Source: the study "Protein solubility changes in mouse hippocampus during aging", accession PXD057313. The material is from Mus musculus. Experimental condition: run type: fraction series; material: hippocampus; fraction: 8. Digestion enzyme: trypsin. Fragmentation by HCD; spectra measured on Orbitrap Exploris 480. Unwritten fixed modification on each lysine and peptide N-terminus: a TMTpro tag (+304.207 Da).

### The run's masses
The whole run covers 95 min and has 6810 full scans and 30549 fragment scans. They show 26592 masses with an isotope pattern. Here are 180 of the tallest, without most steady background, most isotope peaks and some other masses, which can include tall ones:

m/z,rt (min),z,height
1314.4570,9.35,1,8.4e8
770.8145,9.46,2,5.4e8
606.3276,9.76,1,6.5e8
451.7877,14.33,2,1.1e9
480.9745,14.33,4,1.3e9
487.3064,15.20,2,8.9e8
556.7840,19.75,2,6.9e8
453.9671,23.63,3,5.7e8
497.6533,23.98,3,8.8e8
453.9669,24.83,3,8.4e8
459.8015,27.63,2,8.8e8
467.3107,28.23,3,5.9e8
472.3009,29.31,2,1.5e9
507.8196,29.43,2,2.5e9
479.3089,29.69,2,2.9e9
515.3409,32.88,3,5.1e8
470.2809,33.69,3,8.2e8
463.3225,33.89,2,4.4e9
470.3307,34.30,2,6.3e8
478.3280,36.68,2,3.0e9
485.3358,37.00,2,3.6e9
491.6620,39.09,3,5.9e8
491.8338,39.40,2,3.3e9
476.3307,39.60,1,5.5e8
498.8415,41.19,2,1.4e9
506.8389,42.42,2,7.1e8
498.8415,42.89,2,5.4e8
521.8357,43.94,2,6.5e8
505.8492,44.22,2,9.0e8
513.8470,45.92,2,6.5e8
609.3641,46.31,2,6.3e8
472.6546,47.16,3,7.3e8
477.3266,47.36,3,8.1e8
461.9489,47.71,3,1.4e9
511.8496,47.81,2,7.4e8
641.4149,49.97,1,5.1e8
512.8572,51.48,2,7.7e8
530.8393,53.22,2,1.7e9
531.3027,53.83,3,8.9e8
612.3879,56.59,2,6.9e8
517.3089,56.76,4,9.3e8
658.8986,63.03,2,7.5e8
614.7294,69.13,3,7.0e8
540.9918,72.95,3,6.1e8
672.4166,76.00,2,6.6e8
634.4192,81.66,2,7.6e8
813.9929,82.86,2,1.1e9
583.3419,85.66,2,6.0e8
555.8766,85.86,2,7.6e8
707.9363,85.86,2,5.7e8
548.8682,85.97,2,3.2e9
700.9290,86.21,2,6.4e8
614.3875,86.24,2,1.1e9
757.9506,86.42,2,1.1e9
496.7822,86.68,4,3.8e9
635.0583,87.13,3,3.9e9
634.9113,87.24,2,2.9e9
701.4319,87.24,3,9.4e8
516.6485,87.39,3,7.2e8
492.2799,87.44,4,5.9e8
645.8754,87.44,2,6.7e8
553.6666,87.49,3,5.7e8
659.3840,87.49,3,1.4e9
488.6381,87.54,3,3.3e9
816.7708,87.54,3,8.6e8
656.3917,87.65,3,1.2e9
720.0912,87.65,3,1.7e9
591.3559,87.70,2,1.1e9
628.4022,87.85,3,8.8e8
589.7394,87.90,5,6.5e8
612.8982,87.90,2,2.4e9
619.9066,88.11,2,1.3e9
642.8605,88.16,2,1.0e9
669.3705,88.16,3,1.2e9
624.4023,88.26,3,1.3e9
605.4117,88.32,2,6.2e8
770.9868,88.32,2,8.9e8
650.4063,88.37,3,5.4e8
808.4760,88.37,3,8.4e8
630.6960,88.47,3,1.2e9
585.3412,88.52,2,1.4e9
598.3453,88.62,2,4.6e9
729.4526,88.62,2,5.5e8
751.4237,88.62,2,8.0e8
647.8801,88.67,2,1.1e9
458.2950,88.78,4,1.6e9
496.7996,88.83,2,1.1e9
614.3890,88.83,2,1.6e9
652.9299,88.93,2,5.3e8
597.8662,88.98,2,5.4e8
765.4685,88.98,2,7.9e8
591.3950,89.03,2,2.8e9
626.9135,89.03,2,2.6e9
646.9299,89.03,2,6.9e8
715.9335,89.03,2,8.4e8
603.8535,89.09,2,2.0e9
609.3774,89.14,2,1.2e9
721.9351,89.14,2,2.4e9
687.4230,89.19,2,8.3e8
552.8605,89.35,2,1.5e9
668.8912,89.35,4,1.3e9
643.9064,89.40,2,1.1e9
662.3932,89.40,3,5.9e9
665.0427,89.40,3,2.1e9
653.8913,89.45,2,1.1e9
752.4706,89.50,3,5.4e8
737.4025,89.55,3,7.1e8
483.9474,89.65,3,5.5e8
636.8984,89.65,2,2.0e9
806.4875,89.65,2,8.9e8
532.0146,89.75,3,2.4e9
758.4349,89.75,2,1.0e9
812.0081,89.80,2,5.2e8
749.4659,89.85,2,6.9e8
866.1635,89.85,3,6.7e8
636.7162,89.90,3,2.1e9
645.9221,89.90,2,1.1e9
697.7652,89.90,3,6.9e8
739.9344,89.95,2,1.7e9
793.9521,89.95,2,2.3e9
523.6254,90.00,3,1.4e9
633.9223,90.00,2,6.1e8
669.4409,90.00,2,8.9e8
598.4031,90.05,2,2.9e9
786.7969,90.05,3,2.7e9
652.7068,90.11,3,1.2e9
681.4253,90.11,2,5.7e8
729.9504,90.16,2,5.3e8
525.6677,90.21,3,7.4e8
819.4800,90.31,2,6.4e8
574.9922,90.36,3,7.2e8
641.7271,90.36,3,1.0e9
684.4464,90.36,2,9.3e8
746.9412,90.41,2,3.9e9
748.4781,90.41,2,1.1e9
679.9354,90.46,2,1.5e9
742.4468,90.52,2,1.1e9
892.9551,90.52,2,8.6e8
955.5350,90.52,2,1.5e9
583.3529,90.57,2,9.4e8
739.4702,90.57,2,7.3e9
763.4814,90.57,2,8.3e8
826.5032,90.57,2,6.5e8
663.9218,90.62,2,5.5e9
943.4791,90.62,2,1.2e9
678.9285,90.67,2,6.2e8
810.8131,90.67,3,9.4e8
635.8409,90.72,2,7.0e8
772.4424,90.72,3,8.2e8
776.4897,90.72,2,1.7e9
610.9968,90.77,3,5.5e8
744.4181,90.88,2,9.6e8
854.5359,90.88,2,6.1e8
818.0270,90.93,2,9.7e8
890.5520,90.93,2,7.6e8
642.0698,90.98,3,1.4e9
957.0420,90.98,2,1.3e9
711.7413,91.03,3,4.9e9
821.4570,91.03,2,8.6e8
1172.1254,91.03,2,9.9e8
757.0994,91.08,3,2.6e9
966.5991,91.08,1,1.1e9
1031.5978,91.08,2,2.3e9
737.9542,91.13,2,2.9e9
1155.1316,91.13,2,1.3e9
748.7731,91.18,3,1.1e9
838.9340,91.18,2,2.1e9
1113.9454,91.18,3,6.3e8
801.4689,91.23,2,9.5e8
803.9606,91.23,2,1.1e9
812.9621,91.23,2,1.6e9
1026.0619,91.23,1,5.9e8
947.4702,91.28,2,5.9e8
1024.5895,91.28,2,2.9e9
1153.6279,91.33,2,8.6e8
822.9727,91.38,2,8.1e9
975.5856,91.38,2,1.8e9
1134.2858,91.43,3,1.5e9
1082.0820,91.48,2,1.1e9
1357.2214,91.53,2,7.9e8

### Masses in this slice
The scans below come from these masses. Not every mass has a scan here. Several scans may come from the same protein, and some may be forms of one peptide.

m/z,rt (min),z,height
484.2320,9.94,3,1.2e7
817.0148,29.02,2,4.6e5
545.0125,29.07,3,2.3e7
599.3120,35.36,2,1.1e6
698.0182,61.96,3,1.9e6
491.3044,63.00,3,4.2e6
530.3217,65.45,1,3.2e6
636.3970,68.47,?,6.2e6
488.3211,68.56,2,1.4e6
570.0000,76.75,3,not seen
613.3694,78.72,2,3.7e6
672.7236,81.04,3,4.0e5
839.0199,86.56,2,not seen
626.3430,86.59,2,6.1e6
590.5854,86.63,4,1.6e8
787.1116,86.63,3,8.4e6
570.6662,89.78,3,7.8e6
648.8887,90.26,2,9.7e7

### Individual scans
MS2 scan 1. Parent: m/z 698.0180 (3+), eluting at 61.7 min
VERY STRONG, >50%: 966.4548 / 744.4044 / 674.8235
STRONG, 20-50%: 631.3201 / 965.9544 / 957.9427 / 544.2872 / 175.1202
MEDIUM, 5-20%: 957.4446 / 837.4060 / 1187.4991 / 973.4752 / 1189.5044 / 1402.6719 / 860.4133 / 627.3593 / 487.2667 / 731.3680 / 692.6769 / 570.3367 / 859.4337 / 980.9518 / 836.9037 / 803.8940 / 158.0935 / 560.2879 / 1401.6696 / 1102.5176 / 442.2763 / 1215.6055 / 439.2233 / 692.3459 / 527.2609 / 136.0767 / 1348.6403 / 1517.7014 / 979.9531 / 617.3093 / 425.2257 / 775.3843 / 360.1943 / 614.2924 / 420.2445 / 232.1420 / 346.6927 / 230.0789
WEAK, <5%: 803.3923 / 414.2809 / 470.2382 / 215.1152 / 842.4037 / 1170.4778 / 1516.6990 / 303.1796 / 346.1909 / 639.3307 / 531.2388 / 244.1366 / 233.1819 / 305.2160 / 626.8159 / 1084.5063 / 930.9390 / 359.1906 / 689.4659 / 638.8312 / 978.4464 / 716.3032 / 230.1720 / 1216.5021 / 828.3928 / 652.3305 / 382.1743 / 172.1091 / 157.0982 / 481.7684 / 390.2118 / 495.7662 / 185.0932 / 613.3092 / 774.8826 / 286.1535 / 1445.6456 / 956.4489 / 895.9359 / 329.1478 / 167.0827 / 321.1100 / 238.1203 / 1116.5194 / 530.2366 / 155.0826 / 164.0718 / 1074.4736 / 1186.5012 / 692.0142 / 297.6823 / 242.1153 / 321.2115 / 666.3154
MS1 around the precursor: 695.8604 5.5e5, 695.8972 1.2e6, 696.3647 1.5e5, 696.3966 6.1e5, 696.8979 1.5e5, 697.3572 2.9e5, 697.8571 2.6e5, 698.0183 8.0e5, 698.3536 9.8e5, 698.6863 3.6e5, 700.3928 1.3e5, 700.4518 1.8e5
Annotation: 175.1202 is y1+ +R; 232.1420 is y2+ +G; 303.1796 is y3+ +A; 390.2118 is y4+ +S; 487.2667 is y5+ +P; 244.1366 is y5++; 544.2872 is y6+ +G; 631.3201 is y7+ +S; 744.4044 is y8+ +I; 859.4337 is y9+ +D; 973.4752 is y10+ +N; 1102.5176 is y11+ +E; 1215.6055 is y12+ +L; 1401.6696 is y14+ +GE; 1516.6990 is y15+ +D; 836.9037 is y16++ +R; 420.2445 is b1+ +D; 346.1909 is b3++ +RD; 439.2233 is b5++ +GE; 495.7662 is b6++ +L; 560.2879 is b7++ +E; 617.3093 is b8++ +N; 1348.6403 is b9+ +D; 674.8235 is b9++; 731.3680 is b10++ +I; 774.8826 is b11++ +S; 803.3923 is b12++ +G; 158.0935 is y1-NH3+; 215.1152 is y2-NH3+; 286.1535 is y3-NH3+; 470.2382 is y5-NH3+; 527.2609 is y6-NH3+; 613.3092 is y7-H2O+; 614.2924 is y7-NH3+; 842.4037 is y9-NH3+; 956.4489 is y10-NH3+; 1084.5063 is y11-H2O+; 828.3928 is y16-NH3++; 860.4133 is b5-NH3+; 666.3154 is b9-NH3++; 692.0142 is precursor-H2O+++; 692.3459 is precursor-NH3+++; 155.0826 is GP internal; 157.0982 is PS-CO internal; 167.0827 is PS-H2O internal; 185.0932 is PS internal; 230.0789 is ND internal; 242.1153 is SGP internal; 329.1478 is SGPS internal; 305.2160 is intact tag; 692.6769 is precursor-NH3+++ iso1; 775.3843 is b11++ iso1; 837.4060 is y16++ iso1; 1402.6719 is y14+ iso1; 1517.7014 is y15+ iso1
Candidates:
1. DRDGELENDISGPSAGR 0.99
Source protein: SH3 and multiple ankyrin repeat domains protein 3 (Shank3, Q4ACU6)

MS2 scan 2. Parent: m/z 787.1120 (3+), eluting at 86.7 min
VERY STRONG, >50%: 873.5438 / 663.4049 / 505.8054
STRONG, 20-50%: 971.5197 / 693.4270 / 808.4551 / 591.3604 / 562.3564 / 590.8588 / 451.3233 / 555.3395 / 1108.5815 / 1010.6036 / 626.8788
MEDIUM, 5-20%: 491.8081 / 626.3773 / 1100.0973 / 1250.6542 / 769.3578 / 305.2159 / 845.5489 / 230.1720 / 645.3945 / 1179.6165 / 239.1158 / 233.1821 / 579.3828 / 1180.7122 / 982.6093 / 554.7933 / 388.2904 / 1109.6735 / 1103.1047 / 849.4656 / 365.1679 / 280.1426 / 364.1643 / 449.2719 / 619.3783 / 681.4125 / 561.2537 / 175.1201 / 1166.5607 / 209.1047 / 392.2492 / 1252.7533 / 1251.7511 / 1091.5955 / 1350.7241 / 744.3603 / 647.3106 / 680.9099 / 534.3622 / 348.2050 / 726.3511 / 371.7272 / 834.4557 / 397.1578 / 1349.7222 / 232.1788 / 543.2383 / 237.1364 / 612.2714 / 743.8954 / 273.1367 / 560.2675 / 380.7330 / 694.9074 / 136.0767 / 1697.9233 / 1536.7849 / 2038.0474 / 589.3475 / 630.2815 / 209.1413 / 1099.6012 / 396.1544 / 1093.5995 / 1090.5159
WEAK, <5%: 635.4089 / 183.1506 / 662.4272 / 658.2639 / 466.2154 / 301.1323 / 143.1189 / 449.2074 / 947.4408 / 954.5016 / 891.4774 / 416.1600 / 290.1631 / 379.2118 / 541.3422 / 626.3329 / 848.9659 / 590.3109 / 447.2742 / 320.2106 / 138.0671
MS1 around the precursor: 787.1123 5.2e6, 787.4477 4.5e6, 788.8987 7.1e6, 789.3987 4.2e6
Annotation: 451.3233 is y1+ +K; 579.3828 is y2+ +Q; 693.4270 is y3+ +N; 808.4551 is y4+ +D; 971.5197 is y5+ +Y; 1108.5815 is y6+ +H; 554.7933 is y6++; 1179.6165 is y7+ +A; 590.3109 is y7++; 1250.6542 is y8+ +A; 1349.7222 is y9+ +V; 743.8954 is y10++ +H; 848.9659 is y12++ +PL; 392.2492 is b1+ +S; 449.2719 is b2+ +G; 562.3564 is b3+ +L; 663.4049 is b4+ +T; 873.5438 is b6+ +PL; 1010.6036 is b7+ +H; 505.8054 is b7++; 1109.6735 is b8+ +V; 555.3395 is b8++; 1180.7122 is b9+ +A; 590.8588 is b9++; 1251.7511 is b10+ +A; 626.3773 is b10++; 694.9074 is b11++ +H; 954.5016 is y5-NH3+; 645.3945 is b4-H2O+; 534.3622 is a3+; 635.4089 is a4+; 845.5489 is a6+; 982.6093 is a7+; 209.1047 is AH internal; 209.1413 is HV-CO internal; 237.1364 is HV internal; 273.1367 is HY-CO internal; 280.1426 is AAH internal; 301.1323 is HY internal; 348.2050 is PLH internal; 379.2118 is HVAA internal; 416.1600 is HYD internal; 447.2742 is PLHV internal; 589.3475 is PLHVAA internal; 136.0767 is immonium Y; 305.2159 is intact tag; 591.3604 is b9++ iso1; 626.8788 is b10++ iso1; 1252.7533 is b10+ iso1; 1350.7241 is y9+ iso1
Candidates:
1. SGLTPLHVAAHYDNQK 0.99
Source protein: 480-kDa ankyrinG (Ank3, W6PPR4)

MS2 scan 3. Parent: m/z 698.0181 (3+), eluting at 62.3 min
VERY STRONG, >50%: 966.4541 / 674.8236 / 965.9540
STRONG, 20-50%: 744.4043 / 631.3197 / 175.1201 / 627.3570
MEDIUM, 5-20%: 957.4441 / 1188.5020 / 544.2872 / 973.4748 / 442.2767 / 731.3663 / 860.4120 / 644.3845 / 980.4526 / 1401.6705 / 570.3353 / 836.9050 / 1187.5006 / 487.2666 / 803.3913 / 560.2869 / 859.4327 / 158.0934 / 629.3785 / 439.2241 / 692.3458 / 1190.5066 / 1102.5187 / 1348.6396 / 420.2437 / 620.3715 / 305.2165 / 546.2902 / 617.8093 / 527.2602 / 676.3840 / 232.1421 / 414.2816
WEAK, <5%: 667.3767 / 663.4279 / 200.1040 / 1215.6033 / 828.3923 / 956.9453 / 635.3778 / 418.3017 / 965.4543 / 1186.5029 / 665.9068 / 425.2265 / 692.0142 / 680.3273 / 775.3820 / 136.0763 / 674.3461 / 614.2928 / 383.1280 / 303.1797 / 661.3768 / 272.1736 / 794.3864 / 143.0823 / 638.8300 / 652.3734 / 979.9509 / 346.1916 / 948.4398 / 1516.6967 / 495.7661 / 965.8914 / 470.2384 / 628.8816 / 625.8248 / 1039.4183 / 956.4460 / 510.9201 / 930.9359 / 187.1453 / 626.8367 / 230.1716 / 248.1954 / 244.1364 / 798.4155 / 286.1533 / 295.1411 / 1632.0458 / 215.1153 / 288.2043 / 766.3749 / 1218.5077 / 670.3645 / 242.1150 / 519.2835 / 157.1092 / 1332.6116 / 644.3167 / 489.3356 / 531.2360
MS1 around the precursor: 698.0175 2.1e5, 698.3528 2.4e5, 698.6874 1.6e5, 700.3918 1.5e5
Same precursor as scan 1. The peaks in common include scan 1's y8+, y9+, y10+, y11+, y12+, y14+, y15+ and y16++.
Annotation: 175.1201 is y1+ +R; 232.1421 is y2+ +G; 303.1797 is y3+ +A; 487.2666 is y5+ +PS; 244.1364 is y5++; 544.2872 is y6+ +G; 631.3197 is y7+ +S; 744.4043 is y8+ +I; 859.4327 is y9+ +D; 973.4748 is y10+ +N; 1102.5187 is y11+ +E; 1215.6033 is y12+ +L; 1401.6705 is y14+ +GE; 1516.6967 is y15+ +D; 836.9050 is y16++ +R; 420.2437 is b1+ +D; 346.1916 is b3++ +RD; 439.2241 is b5++ +GE; 495.7661 is b6++ +L; 560.2869 is b7++ +E; 1348.6396 is b9+ +ND; 674.8236 is b9++; 731.3663 is b10++ +I; 803.3913 is b12++ +SG; 157.1092 is y1-H2O+; 158.0934 is y1-NH3+; 215.1153 is y2-NH3+; 286.1533 is y3-NH3+; 470.2384 is y5-NH3+; 527.2602 is y6-NH3+; 614.2928 is y7-NH3+; 956.4460 is y10-NH3+; 828.3923 is y16-NH3++; 674.3461 is b3-NH3+; 860.4120 is b5-NH3+; 766.3749 is b11-NH3++; 794.3864 is b12-H2O++; 692.0142 is precursor-H2O+++; 692.3458 is precursor-NH3+++; 242.1150 is SGP internal; 305.2165 is intact tag
Candidates:
1. DRDGELENDISGPSAGR 0.99
Source protein: SH3 and multiple ankyrin repeat domains protein 3 (Shank3, Q4ACU6)

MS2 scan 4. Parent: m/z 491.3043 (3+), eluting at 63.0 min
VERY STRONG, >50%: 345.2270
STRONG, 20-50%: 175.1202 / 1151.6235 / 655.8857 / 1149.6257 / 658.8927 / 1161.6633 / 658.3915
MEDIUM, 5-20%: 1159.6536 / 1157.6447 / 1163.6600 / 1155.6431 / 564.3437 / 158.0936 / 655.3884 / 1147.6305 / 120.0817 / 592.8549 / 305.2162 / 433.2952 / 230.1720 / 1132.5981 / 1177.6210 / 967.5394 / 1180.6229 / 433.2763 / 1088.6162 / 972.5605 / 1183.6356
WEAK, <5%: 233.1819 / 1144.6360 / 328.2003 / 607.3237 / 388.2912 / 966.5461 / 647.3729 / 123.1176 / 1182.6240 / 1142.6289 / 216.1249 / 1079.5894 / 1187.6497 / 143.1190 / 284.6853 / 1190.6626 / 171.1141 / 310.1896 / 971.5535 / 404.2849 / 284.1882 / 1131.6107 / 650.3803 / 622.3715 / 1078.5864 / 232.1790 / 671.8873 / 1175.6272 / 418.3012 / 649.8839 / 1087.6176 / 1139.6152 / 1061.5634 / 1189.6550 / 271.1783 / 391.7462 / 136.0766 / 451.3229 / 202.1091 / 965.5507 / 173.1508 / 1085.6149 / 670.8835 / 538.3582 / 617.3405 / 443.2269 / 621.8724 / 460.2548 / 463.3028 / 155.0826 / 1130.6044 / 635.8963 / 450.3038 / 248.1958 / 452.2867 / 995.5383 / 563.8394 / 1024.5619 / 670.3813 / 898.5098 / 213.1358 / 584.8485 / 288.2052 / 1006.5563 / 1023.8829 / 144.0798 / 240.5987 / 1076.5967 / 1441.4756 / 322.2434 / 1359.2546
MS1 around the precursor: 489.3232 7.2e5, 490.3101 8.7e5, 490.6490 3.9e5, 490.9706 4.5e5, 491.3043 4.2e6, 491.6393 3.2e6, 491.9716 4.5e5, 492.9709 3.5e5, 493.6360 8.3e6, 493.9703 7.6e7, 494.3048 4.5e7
Annotation: 175.1202 is y1+ +R; 288.2052 is y2+ +L; 345.2270 is y3+ +G; 460.2548 is y4+ +D; 607.3237 is y5+ +F; 433.2763 is b1+ +Q; 433.2952 is b2++ +K; 564.3437 is b4++ +FD; 592.8549 is b5++ +G; 158.0936 is y1-NH3+; 271.1783 is y2-NH3+; 328.2003 is y3-NH3+; 443.2269 is y4-NH3+; 120.0817 is immonium F; 305.2162 is intact tag
Candidates:
1. QKFDGLR 0.99
Source protein: UPF0449 protein C19orf25 homolog (Q9D7E4)

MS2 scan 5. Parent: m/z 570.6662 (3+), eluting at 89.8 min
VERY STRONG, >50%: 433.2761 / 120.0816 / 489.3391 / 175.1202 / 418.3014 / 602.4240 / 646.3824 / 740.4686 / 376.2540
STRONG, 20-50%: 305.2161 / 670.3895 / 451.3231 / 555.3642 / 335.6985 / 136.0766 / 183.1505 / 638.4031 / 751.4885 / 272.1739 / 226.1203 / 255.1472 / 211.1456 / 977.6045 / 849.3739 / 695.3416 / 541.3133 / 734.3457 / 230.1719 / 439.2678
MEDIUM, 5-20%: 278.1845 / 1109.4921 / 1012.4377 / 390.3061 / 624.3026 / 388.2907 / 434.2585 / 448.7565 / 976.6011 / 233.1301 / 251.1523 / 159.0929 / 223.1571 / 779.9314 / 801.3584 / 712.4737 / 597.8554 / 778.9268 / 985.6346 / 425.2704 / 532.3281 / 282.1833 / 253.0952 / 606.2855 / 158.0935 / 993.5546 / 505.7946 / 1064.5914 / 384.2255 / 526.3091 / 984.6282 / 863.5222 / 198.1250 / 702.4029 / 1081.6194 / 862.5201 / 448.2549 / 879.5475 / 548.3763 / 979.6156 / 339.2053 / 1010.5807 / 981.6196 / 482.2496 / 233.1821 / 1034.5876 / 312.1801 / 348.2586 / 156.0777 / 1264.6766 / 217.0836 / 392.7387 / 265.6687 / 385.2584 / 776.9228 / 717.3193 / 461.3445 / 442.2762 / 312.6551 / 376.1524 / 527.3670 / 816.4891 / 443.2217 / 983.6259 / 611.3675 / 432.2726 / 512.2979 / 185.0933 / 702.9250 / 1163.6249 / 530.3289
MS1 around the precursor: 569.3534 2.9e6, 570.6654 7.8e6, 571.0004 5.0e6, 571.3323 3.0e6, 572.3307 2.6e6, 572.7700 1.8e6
Annotation: 175.1202 is y1+ +R; 272.1739 is y2+ +P; 385.2584 is y3+ +I; 702.4029 is y6+ +M[Oxidation]GI; 418.3014 is b1+ +L; 555.3642 is b2+ +H; 278.1845 is b2++; 670.3895 is b3+ +D; 335.6985 is b3++; 384.2255 is b4++ +P; 448.2549 is b5++ +Q; 158.0935 is y1-NH3+; 255.1472 is y2-NH3+; 638.4031 is y6-CH4SO+; 751.4885 is y7-CH4SO+; 879.5475 is y8-CH4SO+; 976.6011 is y9-CH4SO+; 390.3061 is a1+; 527.3670 is a2+; 339.2053 is PQL internal; 305.2161 is intact tag
Candidates:
1. LHDPQLM[Oxidation]GIIPR 0.99
Source protein: Kinesin heavy chain isoform 5A (Kif5a, P33175) (or a close relative)

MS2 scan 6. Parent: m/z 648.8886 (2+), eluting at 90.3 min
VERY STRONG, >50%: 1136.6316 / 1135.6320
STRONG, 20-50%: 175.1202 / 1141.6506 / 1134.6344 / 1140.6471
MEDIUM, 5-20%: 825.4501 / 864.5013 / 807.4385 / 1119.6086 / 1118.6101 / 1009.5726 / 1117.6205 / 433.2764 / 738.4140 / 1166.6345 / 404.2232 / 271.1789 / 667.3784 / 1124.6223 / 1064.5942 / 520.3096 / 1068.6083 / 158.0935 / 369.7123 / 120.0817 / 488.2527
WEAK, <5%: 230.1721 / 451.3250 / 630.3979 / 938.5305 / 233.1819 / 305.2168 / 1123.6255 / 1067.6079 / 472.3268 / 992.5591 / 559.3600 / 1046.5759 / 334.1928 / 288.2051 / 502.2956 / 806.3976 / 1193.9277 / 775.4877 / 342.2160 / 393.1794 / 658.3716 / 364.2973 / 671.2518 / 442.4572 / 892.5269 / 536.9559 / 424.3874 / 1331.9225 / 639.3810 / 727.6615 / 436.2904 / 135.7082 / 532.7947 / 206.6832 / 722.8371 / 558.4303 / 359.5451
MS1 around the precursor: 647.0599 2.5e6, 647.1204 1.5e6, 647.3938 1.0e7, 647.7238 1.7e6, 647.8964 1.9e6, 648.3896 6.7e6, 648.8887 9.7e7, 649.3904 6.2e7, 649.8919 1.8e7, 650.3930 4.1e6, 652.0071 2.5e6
Annotation: 175.1202 is y1+ +R; 288.2051 is y2+ +L; 472.3268 is y4+ +LA; 559.3600 is y5+ +S; 630.3979 is y6+ +A; 864.5013 is y8+ +SF; 433.2764 is b1+ +Q; 520.3096 is b2+ +S; 667.3784 is b3+ +F; 738.4140 is b4+ +A; 825.4501 is b5+ +S; 938.5305 is b6+ +L; 1009.5726 is b7+ +A; 158.0935 is y1-NH3+; 271.1789 is y2-NH3+; 342.2160 is y3-NH3+; 502.2956 is b2-H2O+; 807.4385 is b5-H2O+; 639.3810 is a3+; 393.1794 is SFAS internal; 120.0817 is immonium F; 305.2168 is intact tag
Candidates:
1. QSFASLALR 0.99
Source protein: 480-kDa ankyrinG (Ank3, W6PPR4)

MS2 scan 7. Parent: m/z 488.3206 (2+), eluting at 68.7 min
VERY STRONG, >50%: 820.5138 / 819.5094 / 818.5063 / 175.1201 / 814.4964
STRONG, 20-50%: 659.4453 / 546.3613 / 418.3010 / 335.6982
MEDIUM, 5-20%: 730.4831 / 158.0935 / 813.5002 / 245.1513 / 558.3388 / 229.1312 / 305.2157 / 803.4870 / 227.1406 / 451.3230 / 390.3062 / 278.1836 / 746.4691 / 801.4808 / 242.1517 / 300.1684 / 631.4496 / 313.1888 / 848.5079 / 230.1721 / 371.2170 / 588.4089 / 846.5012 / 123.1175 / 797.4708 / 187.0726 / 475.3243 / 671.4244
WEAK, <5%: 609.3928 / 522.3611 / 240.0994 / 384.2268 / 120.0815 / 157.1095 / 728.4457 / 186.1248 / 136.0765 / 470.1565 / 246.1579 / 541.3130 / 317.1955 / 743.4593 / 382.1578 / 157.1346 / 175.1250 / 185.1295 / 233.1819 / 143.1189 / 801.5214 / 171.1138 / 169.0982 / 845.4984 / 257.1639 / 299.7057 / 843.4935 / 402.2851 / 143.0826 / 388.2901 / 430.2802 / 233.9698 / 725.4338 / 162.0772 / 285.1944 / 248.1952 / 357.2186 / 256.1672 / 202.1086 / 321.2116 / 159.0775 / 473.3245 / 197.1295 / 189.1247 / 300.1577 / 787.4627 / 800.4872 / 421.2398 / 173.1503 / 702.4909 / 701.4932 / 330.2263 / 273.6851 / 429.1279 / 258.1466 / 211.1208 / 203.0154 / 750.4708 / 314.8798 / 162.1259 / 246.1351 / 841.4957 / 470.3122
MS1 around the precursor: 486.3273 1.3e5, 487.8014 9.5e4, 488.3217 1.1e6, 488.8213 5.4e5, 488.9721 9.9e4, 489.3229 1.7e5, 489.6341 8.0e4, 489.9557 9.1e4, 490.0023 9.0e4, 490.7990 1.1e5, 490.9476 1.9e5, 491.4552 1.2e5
Annotation: 175.1201 is y1+ +R; 246.1579 is y2+ +A; 317.1955 is y3+ +A; 430.2802 is y4+ +L; 558.3388 is y6+ +AG; 418.3010 is b1+ +L; 546.3613 is b3+ +AG; 659.4453 is b4+ +L; 730.4831 is b5+ +A; 801.5214 is b6+ +A; 157.1095 is y1-H2O+; 158.0935 is y1-NH3+; 229.1312 is y2-NH3+; 300.1684 is y3-NH3+; 541.3130 is y6-NH3+; 390.3062 is a1+; 631.4496 is a4+; 702.4909 is a5+; 242.1517 is AGL internal; 256.1672 is LAA internal; 313.1888 is AGLA internal; 305.2157 is intact tag
Candidates:
1. LAGLAAR 0.90
Source protein: Aminomethyltransferase, mitochondrial (Amt, Q8CFA2)

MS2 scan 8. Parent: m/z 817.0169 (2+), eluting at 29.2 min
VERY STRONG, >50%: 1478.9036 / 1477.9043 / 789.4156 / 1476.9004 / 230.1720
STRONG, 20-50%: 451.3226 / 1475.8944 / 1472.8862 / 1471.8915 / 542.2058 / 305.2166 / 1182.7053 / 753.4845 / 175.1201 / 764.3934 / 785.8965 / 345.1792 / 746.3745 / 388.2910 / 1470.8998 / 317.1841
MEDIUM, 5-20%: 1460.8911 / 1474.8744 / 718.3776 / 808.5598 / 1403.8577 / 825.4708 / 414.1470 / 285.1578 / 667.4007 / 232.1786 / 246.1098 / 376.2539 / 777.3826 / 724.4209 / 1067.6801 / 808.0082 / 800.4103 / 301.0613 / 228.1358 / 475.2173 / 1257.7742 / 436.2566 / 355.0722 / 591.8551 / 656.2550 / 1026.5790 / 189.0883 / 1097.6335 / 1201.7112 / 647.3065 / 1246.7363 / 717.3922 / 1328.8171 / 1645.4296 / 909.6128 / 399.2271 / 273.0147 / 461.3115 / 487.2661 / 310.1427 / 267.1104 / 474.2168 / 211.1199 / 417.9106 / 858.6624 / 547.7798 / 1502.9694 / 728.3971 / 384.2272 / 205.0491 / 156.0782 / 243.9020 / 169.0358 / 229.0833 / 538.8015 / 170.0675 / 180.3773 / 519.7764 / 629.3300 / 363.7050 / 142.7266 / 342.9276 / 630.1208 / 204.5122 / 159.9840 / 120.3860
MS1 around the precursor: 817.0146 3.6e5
Annotation: 451.3226 is y1+ +K; 667.4007 is y3+ +TD; 724.4209 is y4+ +G; 825.4708 is y5+ +T; 1257.7742 is y6+ +K; 376.2539 is b1+ +A; 808.5598 is b2+ +K; 909.6128 is b3+ +T; 1067.6801 is b5+ +GT; 1182.7053 is b6+ +D; 591.8551 is b6++; 808.0082 is precursor-H2O++; 305.2166 is intact tag
Candidates:
1. AKTGTDK 0.90
Source protein: Coactosin-like protein (Cotl1, Q9CQI6)

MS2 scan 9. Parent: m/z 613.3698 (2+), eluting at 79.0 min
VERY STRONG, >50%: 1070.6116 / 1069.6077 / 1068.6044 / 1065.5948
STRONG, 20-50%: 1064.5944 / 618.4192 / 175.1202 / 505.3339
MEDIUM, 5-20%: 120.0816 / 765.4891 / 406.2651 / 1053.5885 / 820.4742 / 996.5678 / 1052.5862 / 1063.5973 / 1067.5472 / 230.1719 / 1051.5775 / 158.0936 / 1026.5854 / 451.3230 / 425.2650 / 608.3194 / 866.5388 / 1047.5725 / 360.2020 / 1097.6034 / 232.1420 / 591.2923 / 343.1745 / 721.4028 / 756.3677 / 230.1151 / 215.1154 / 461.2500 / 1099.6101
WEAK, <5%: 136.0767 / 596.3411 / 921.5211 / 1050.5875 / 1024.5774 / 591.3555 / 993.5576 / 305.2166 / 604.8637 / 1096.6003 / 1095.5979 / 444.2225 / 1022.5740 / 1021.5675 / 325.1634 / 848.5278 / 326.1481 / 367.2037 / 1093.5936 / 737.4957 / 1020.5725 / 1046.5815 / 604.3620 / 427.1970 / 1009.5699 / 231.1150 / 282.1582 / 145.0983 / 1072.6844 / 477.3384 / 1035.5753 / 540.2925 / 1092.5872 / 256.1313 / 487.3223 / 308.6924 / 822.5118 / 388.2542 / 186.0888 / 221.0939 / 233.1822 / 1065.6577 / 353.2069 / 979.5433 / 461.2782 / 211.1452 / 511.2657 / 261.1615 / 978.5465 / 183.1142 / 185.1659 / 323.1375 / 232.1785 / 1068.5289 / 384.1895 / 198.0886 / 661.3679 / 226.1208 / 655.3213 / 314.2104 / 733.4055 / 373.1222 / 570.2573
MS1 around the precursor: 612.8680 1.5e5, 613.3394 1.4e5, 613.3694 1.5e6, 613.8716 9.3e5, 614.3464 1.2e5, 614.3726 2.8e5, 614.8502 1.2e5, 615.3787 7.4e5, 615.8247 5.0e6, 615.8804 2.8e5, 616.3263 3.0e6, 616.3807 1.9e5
Annotation: 175.1202 is y1+ +R; 232.1420 is y2+ +G; 360.2020 is y3+ +Q; 461.2500 is y4+ +T; 608.3194 is y5+ +F; 721.4028 is y6+ +I; 820.4742 is y7+ +V; 406.2651 is b1+ +T; 505.3339 is b2+ +V; 618.4192 is b3+ +I; 765.4891 is b4+ +F; 866.5388 is b5+ +T; 158.0936 is y1-NH3+; 215.1154 is y2-NH3+; 343.1745 is y3-NH3+; 444.2225 is y4-NH3+; 591.2923 is y5-NH3+; 487.3223 is b2-H2O+; 848.5278 is b5-H2O+; 477.3384 is a2+; 737.4957 is a4+; 604.3620 is precursor-H2O++; 461.2782 is VIFT internal; 120.0816 is immonium F; 305.2166 is intact tag
Candidates:
1. TVIFTQGR 0.99
Source protein: Adenosine kinase (Adk, P55264)

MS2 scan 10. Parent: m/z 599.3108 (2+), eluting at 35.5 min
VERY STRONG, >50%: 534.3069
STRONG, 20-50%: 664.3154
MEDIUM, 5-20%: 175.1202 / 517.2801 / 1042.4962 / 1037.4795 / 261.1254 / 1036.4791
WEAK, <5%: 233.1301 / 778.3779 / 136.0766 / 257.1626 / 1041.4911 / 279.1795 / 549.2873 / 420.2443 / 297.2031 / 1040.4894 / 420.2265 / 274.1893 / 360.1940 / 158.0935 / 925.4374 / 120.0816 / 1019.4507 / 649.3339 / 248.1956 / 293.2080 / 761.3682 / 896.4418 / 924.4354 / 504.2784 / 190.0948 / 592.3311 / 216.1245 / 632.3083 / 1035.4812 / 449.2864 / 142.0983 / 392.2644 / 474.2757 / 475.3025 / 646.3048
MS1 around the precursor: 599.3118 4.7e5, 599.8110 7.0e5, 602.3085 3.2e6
Annotation: 175.1202 is y1+ +R; 274.1893 is y2+ +V; 534.3069 is y4+ +PY; 649.3339 is y5+ +D; 778.3779 is y6+ +E; 420.2443 is b1+ +D; 549.2873 is b2+ +E; 664.3154 is b3+ +D; 761.3682 is b4+ +P; 924.4354 is b5+ +Y; 158.0935 is y1-NH3+; 257.1626 is y2-NH3+; 420.2265 is y3-NH3+; 517.2801 is y4-NH3+; 632.3083 is y5-NH3+; 646.3048 is b3-H2O+; 896.4418 is a5+; 233.1301 is PY-CO internal; 261.1254 is PY internal; 360.1940 is PYV internal; 136.0766 is immonium Y; 925.4374 is b5+ iso1
Candidates:
1. DEDPYVR 0.99
Source protein: AP-2 complex subunit beta (Ap2b1, Q9DBG3) (or a close relative)

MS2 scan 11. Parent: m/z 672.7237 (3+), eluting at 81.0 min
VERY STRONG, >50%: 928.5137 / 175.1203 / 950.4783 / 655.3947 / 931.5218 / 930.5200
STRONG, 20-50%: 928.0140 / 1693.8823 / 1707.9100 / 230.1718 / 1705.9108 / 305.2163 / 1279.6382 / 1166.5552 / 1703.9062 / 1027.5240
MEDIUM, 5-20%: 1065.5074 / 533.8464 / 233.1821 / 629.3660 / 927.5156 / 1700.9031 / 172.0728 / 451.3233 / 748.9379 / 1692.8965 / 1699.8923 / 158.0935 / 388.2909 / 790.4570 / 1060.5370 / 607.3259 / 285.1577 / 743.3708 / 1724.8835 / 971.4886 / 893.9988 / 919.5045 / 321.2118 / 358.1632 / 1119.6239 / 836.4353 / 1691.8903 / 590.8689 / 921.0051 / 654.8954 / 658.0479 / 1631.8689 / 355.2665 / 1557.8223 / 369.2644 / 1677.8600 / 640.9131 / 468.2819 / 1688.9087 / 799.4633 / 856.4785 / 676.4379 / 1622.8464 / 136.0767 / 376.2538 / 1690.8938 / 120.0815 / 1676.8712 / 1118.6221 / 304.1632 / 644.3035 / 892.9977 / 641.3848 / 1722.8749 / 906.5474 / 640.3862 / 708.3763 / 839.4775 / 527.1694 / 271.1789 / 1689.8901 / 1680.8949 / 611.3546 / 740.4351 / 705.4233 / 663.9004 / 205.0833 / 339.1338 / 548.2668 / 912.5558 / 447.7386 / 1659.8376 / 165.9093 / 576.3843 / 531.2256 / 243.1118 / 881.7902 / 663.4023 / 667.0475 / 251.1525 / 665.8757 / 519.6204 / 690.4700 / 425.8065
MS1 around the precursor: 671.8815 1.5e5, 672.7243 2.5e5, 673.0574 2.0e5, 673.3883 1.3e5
Annotation: 175.1203 is y1+ +R; 607.3259 is y5+; 708.3763 is y6+ +T; 836.4353 is y7+ +Q; 950.4783 is y8+ +N; 1065.5074 is y9+ +D; 1166.5552 is y10+ +T; 1279.6382 is y11+ +L; 369.2644 is b1++ +K; 425.8065 is b2++ +L; 533.8464 is b4++ +TD; 590.8689 is b5++ +N; 654.8954 is b6++ +Q; 705.4233 is b7++ +T; 748.9379 is b8++ +S; 799.4633 is b9++ +T; 158.0935 is y1-NH3+; 271.1789 is y2-NH3+; 790.4570 is b9-H2O++; 667.0475 is precursor-NH3+++; 305.2163 is intact tag
Candidates:
1. KLTDNQTSTMIR 0.99
Source protein: Protein argonaute-2 (Ago2, Q8CJG0)

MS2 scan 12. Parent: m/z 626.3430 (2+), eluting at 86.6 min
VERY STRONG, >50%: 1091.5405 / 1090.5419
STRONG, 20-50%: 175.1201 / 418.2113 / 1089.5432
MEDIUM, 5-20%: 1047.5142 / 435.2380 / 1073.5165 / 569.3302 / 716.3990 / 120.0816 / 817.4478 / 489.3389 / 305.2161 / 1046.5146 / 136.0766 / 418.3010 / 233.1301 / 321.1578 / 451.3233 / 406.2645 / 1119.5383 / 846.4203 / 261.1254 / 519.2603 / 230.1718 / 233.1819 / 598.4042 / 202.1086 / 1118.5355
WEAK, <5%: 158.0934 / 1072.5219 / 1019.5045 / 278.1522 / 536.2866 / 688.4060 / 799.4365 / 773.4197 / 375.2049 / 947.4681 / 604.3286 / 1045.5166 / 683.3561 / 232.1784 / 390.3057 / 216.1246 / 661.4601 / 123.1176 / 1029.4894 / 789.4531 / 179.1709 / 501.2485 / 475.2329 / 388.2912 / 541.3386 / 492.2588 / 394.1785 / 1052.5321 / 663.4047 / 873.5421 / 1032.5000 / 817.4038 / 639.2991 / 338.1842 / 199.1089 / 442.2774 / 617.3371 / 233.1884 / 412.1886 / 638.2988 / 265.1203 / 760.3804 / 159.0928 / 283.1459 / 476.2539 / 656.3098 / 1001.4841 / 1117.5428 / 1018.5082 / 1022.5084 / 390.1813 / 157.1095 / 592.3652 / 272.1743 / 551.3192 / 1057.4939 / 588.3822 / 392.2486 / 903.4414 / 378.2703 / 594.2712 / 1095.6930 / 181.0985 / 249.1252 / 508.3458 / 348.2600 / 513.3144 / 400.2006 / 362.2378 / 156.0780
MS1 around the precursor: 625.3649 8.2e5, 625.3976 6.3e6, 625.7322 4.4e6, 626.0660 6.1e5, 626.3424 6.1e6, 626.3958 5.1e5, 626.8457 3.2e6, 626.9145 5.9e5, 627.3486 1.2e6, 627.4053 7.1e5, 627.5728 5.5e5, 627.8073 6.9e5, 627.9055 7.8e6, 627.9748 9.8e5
Annotation: 175.1201 is y1+ +R; 338.1842 is y2+ +Y; 435.2380 is y3+ +P; 536.2866 is y4+ +T; 683.3561 is y5+ +F; 846.4203 is y6+ +Y; 406.2645 is b1+ +T; 569.3302 is b2+ +Y; 716.3990 is b3+ +F; 817.4478 is b4+ +T; 157.1095 is y1-H2O+; 158.0934 is y1-NH3+; 321.1578 is y2-NH3+; 418.2113 is y3-NH3+; 519.2603 is y4-NH3+; 551.3192 is b2-H2O+; 799.4365 is b4-H2O+; 378.2703 is a1+; 541.3386 is a2+; 688.4060 is a3+; 789.4531 is a4+; 617.3371 is precursor-H2O++; 394.1785 is YFT-H2O internal; 412.1886 is YFT internal; 120.0816 is immonium F; 136.0766 is immonium Y; 305.2161 is intact tag
Candidates:
1. TYFTPYR 0.99
Source protein: Ly-6/neurotoxin-like protein 1 (Lynx1, P0DP60)

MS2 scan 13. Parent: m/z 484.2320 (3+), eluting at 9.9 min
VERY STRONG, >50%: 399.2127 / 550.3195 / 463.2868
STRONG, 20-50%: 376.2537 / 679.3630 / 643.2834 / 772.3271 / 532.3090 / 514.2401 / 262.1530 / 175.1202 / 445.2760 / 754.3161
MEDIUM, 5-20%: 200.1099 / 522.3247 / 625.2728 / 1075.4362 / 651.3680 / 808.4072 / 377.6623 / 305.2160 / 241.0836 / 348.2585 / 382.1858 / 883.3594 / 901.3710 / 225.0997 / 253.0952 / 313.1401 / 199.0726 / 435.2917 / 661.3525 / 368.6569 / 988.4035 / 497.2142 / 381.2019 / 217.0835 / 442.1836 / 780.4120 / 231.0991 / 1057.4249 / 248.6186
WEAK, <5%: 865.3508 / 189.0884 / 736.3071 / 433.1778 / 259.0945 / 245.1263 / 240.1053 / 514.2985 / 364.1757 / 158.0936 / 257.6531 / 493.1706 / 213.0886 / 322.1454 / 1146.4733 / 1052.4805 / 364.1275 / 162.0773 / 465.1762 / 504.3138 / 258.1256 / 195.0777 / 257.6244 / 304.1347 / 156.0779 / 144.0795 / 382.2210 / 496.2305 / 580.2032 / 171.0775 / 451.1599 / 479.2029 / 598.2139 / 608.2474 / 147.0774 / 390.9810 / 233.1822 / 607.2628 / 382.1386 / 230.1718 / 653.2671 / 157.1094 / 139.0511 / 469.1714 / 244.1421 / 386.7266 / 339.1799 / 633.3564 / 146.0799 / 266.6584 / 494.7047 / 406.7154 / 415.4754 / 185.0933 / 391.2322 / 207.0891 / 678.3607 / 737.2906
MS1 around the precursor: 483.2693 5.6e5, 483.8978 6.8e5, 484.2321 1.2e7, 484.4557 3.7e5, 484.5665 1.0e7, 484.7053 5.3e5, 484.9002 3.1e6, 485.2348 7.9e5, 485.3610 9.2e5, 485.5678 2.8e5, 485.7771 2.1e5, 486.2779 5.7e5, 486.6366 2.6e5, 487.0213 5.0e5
Annotation: 175.1202 is y1+ +R; 262.1530 is y2+ +S; 399.2127 is y3+ +H; 200.1099 is y3++; 514.2401 is y4+ +D; 257.6244 is y4++; 643.2834 is y5+ +E; 322.1454 is y5++; 772.3271 is y6+ +E; 901.3710 is y7+ +E; 988.4035 is y8+ +S; 494.7047 is y8++; 1075.4362 is y9+ +S; 376.2537 is b1+ +A; 463.2868 is b2+ +S; 550.3195 is b3+ +S; 679.3630 is b4+ +E; 808.4072 is b5+ +E; 1052.4805 is b7+ +ED; 157.1094 is y1-H2O+; 158.0936 is y1-NH3+; 244.1421 is y2-H2O+; 245.1263 is y2-NH3+; 381.2019 is y3-H2O+; 382.1858 is y3-NH3+; 496.2305 is y4-H2O+; 497.2142 is y4-NH3+; 248.6186 is y4-H2O++; 625.2728 is y5-H2O+; 313.1401 is y5-H2O++; 754.3161 is y6-H2O+; 377.6623 is y6-H2O++; 883.3594 is y7-H2O+; 442.1836 is y7-H2O++; 1057.4249 is y9-H2O+; 445.2760 is b2-H2O+; 532.3090 is b3-H2O+; 661.3525 is b4-H2O+; 348.2585 is a1+; 435.2917 is a2+; 522.3247 is a3+; 651.3680 is a4+; 780.4120 is a5+; 189.0884 is SE-CO internal; 199.0726 is SE-H2O internal; 207.0891 is HS-H2O internal; 217.0835 is SE internal; 225.0997 is HS internal; 231.0991 is EE-CO internal; 241.0836 is EE-H2O internal; 253.0952 is DH internal; 259.0945 is EE internal; 364.1275 is EDH-H2O internal; 382.1386 is EDH internal; 469.1714 is EDHS internal; 305.2160 is intact tag
Candidates:
1. ASSEEEDHSR 0.99
Source protein: 480-kDa ankyrinG (Ank3, W6PPR4)

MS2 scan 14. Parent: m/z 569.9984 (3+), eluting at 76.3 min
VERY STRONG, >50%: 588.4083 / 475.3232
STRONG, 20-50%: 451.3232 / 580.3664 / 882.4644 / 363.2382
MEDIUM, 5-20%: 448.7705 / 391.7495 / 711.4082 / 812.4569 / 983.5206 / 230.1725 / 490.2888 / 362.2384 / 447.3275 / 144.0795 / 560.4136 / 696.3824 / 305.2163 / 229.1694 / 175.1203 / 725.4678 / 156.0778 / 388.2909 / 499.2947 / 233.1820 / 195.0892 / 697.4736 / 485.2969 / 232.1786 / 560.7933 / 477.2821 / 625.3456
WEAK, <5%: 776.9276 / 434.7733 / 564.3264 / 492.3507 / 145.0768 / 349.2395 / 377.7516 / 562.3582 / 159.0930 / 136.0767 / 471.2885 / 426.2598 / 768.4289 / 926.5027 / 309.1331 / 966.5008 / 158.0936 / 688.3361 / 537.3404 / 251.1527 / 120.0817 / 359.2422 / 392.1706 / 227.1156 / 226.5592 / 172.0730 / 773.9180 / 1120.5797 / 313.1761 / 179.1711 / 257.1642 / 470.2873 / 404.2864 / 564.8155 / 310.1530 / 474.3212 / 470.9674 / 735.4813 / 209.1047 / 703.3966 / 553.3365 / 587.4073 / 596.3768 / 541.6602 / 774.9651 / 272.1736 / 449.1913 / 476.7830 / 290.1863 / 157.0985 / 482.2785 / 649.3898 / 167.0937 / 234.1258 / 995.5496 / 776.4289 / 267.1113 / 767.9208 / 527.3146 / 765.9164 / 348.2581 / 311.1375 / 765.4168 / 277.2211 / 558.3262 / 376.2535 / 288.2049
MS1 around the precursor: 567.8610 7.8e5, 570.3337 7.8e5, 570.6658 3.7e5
Annotation: 451.3232 is y1+ +K; 580.3664 is y2+ +E; 711.4082 is y3+ +M; 812.4569 is y4+ +T; 926.5027 is y5+ +N; 983.5206 is y6+ +G; 1120.5797 is y7+ +H; 560.7933 is y7++; 362.2384 is b1+ +G; 475.3232 is b2+ +L; 588.4083 is b3+ +L; 725.4678 is b4+ +H; 363.2382 is b4++; 391.7495 is b5++ +G; 448.7705 is b6++ +N; 499.2947 is b7++ +T; 564.8155 is b8++ +M; 562.3582 is y2-H2O+; 966.5008 is y6-NH3+; 490.2888 is b7-H2O++; 447.3275 is a2+; 560.4136 is a3+; 697.4736 is a4+; 564.3264 is precursor-NH3+++; 144.0795 is GN-CO internal; 167.0937 is HG-CO internal; 172.0730 is GN internal; 195.0892 is HG internal; 251.1527 is LH internal; 309.1331 is HGN internal; 305.2163 is intact tag
Candidates:
1. GLLHGNTMEK 0.99
Source protein: Mitogen-activated protein kinase kinase kinase 12 (Map3k12, Q60700)

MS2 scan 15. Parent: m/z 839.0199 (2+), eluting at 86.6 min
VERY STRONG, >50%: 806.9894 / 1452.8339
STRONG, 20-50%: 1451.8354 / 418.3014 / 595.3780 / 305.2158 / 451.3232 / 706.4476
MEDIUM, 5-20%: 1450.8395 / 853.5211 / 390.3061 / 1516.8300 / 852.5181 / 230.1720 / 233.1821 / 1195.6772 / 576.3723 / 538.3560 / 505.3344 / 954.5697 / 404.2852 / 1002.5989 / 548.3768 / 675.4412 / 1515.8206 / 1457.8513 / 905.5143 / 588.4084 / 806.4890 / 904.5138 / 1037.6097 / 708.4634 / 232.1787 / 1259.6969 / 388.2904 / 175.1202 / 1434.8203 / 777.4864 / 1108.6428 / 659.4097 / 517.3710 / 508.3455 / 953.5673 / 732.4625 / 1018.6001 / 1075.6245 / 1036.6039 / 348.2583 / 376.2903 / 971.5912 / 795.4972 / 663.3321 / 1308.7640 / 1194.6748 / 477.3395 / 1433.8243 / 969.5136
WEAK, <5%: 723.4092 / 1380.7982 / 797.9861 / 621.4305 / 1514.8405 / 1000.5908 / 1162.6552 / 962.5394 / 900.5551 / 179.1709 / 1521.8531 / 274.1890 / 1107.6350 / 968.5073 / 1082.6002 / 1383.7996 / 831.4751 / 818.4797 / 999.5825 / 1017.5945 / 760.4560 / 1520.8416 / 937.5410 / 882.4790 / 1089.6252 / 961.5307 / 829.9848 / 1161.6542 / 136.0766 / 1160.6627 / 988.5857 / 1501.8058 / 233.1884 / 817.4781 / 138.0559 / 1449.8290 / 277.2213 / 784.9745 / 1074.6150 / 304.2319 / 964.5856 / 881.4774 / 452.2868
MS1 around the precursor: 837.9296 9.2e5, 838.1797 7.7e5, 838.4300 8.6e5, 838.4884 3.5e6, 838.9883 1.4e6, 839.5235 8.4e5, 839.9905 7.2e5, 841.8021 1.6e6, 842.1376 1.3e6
Annotation: 451.3232 is y1+ +K; 538.3560 is y2+ +S; 706.4476 is y4+ +PA; 777.4864 is y5+ +A; 1002.5989 is y7+ +PQ; 1089.6252 is y8+ +S; 1160.6627 is y9+ +A; 404.2852 is b1+ +V; 517.3710 is b2+ +I; 588.4084 is b3+ +A; 675.4412 is b4+ +S; 900.5551 is b6+ +PQ; 971.5912 is b7+ +A; 760.4560 is y5-NH3+; 954.5697 is b7-NH3+; 376.2903 is a1+; 305.2158 is intact tag
Candidates:
1. VIASPQAPASK 0.99
Source protein: Coiled-coil domain-containing protein 86 (Ccdc86, Q9JJ89)

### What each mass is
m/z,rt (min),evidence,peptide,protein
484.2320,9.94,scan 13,ASSEEEDHSR,Ank3
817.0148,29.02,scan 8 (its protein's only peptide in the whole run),AKTGTDK,Cotl1 (rests on one peptide)
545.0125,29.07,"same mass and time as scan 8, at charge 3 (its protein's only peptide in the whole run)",AKTGTDK,Cotl1 (rests on one peptide)
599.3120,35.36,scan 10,DEDPYVR,Ap2b1 (or a close relative)
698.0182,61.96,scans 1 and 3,DRDGELENDISGPSAGR,Shank3
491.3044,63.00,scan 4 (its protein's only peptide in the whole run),QKFDGLR,UPF0449 protein C19orf25 homolog (Q9D7E4) (rests on one peptide)
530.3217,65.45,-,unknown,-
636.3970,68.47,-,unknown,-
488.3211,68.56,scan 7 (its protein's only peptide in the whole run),LAGLAAR,Amt (rests on one peptide)
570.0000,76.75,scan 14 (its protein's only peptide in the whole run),GLLHGNTMEK,Map3k12 (rests on one peptide)
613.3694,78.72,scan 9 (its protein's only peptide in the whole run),TVIFTQGR,Adk (rests on one peptide)
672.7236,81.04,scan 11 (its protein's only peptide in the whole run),KLTDNQTSTMIR,Ago2 (rests on one peptide)
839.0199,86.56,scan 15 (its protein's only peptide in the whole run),VIASPQAPASK,Ccdc86 (rests on one peptide)
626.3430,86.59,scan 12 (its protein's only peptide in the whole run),TYFTPYR,Lynx1 (rests on one peptide)
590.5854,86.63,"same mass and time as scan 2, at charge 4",SGLTPLHVAAHYDNQK,Ank3
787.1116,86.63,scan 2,SGLTPLHVAAHYDNQK,Ank3
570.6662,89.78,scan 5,LHDPQLM[Oxidation]GIIPR,Kif5a (or a close relative)
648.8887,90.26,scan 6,QSFASLALR,Ank3

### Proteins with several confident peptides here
- Scans 2, 6 and 13: 3 peptides of 480-kDa ankyrinG (Ank3, W6PPR4). These scans cover residues 597-612, 1457-1465 and 2213-2222 of its 4332 residues.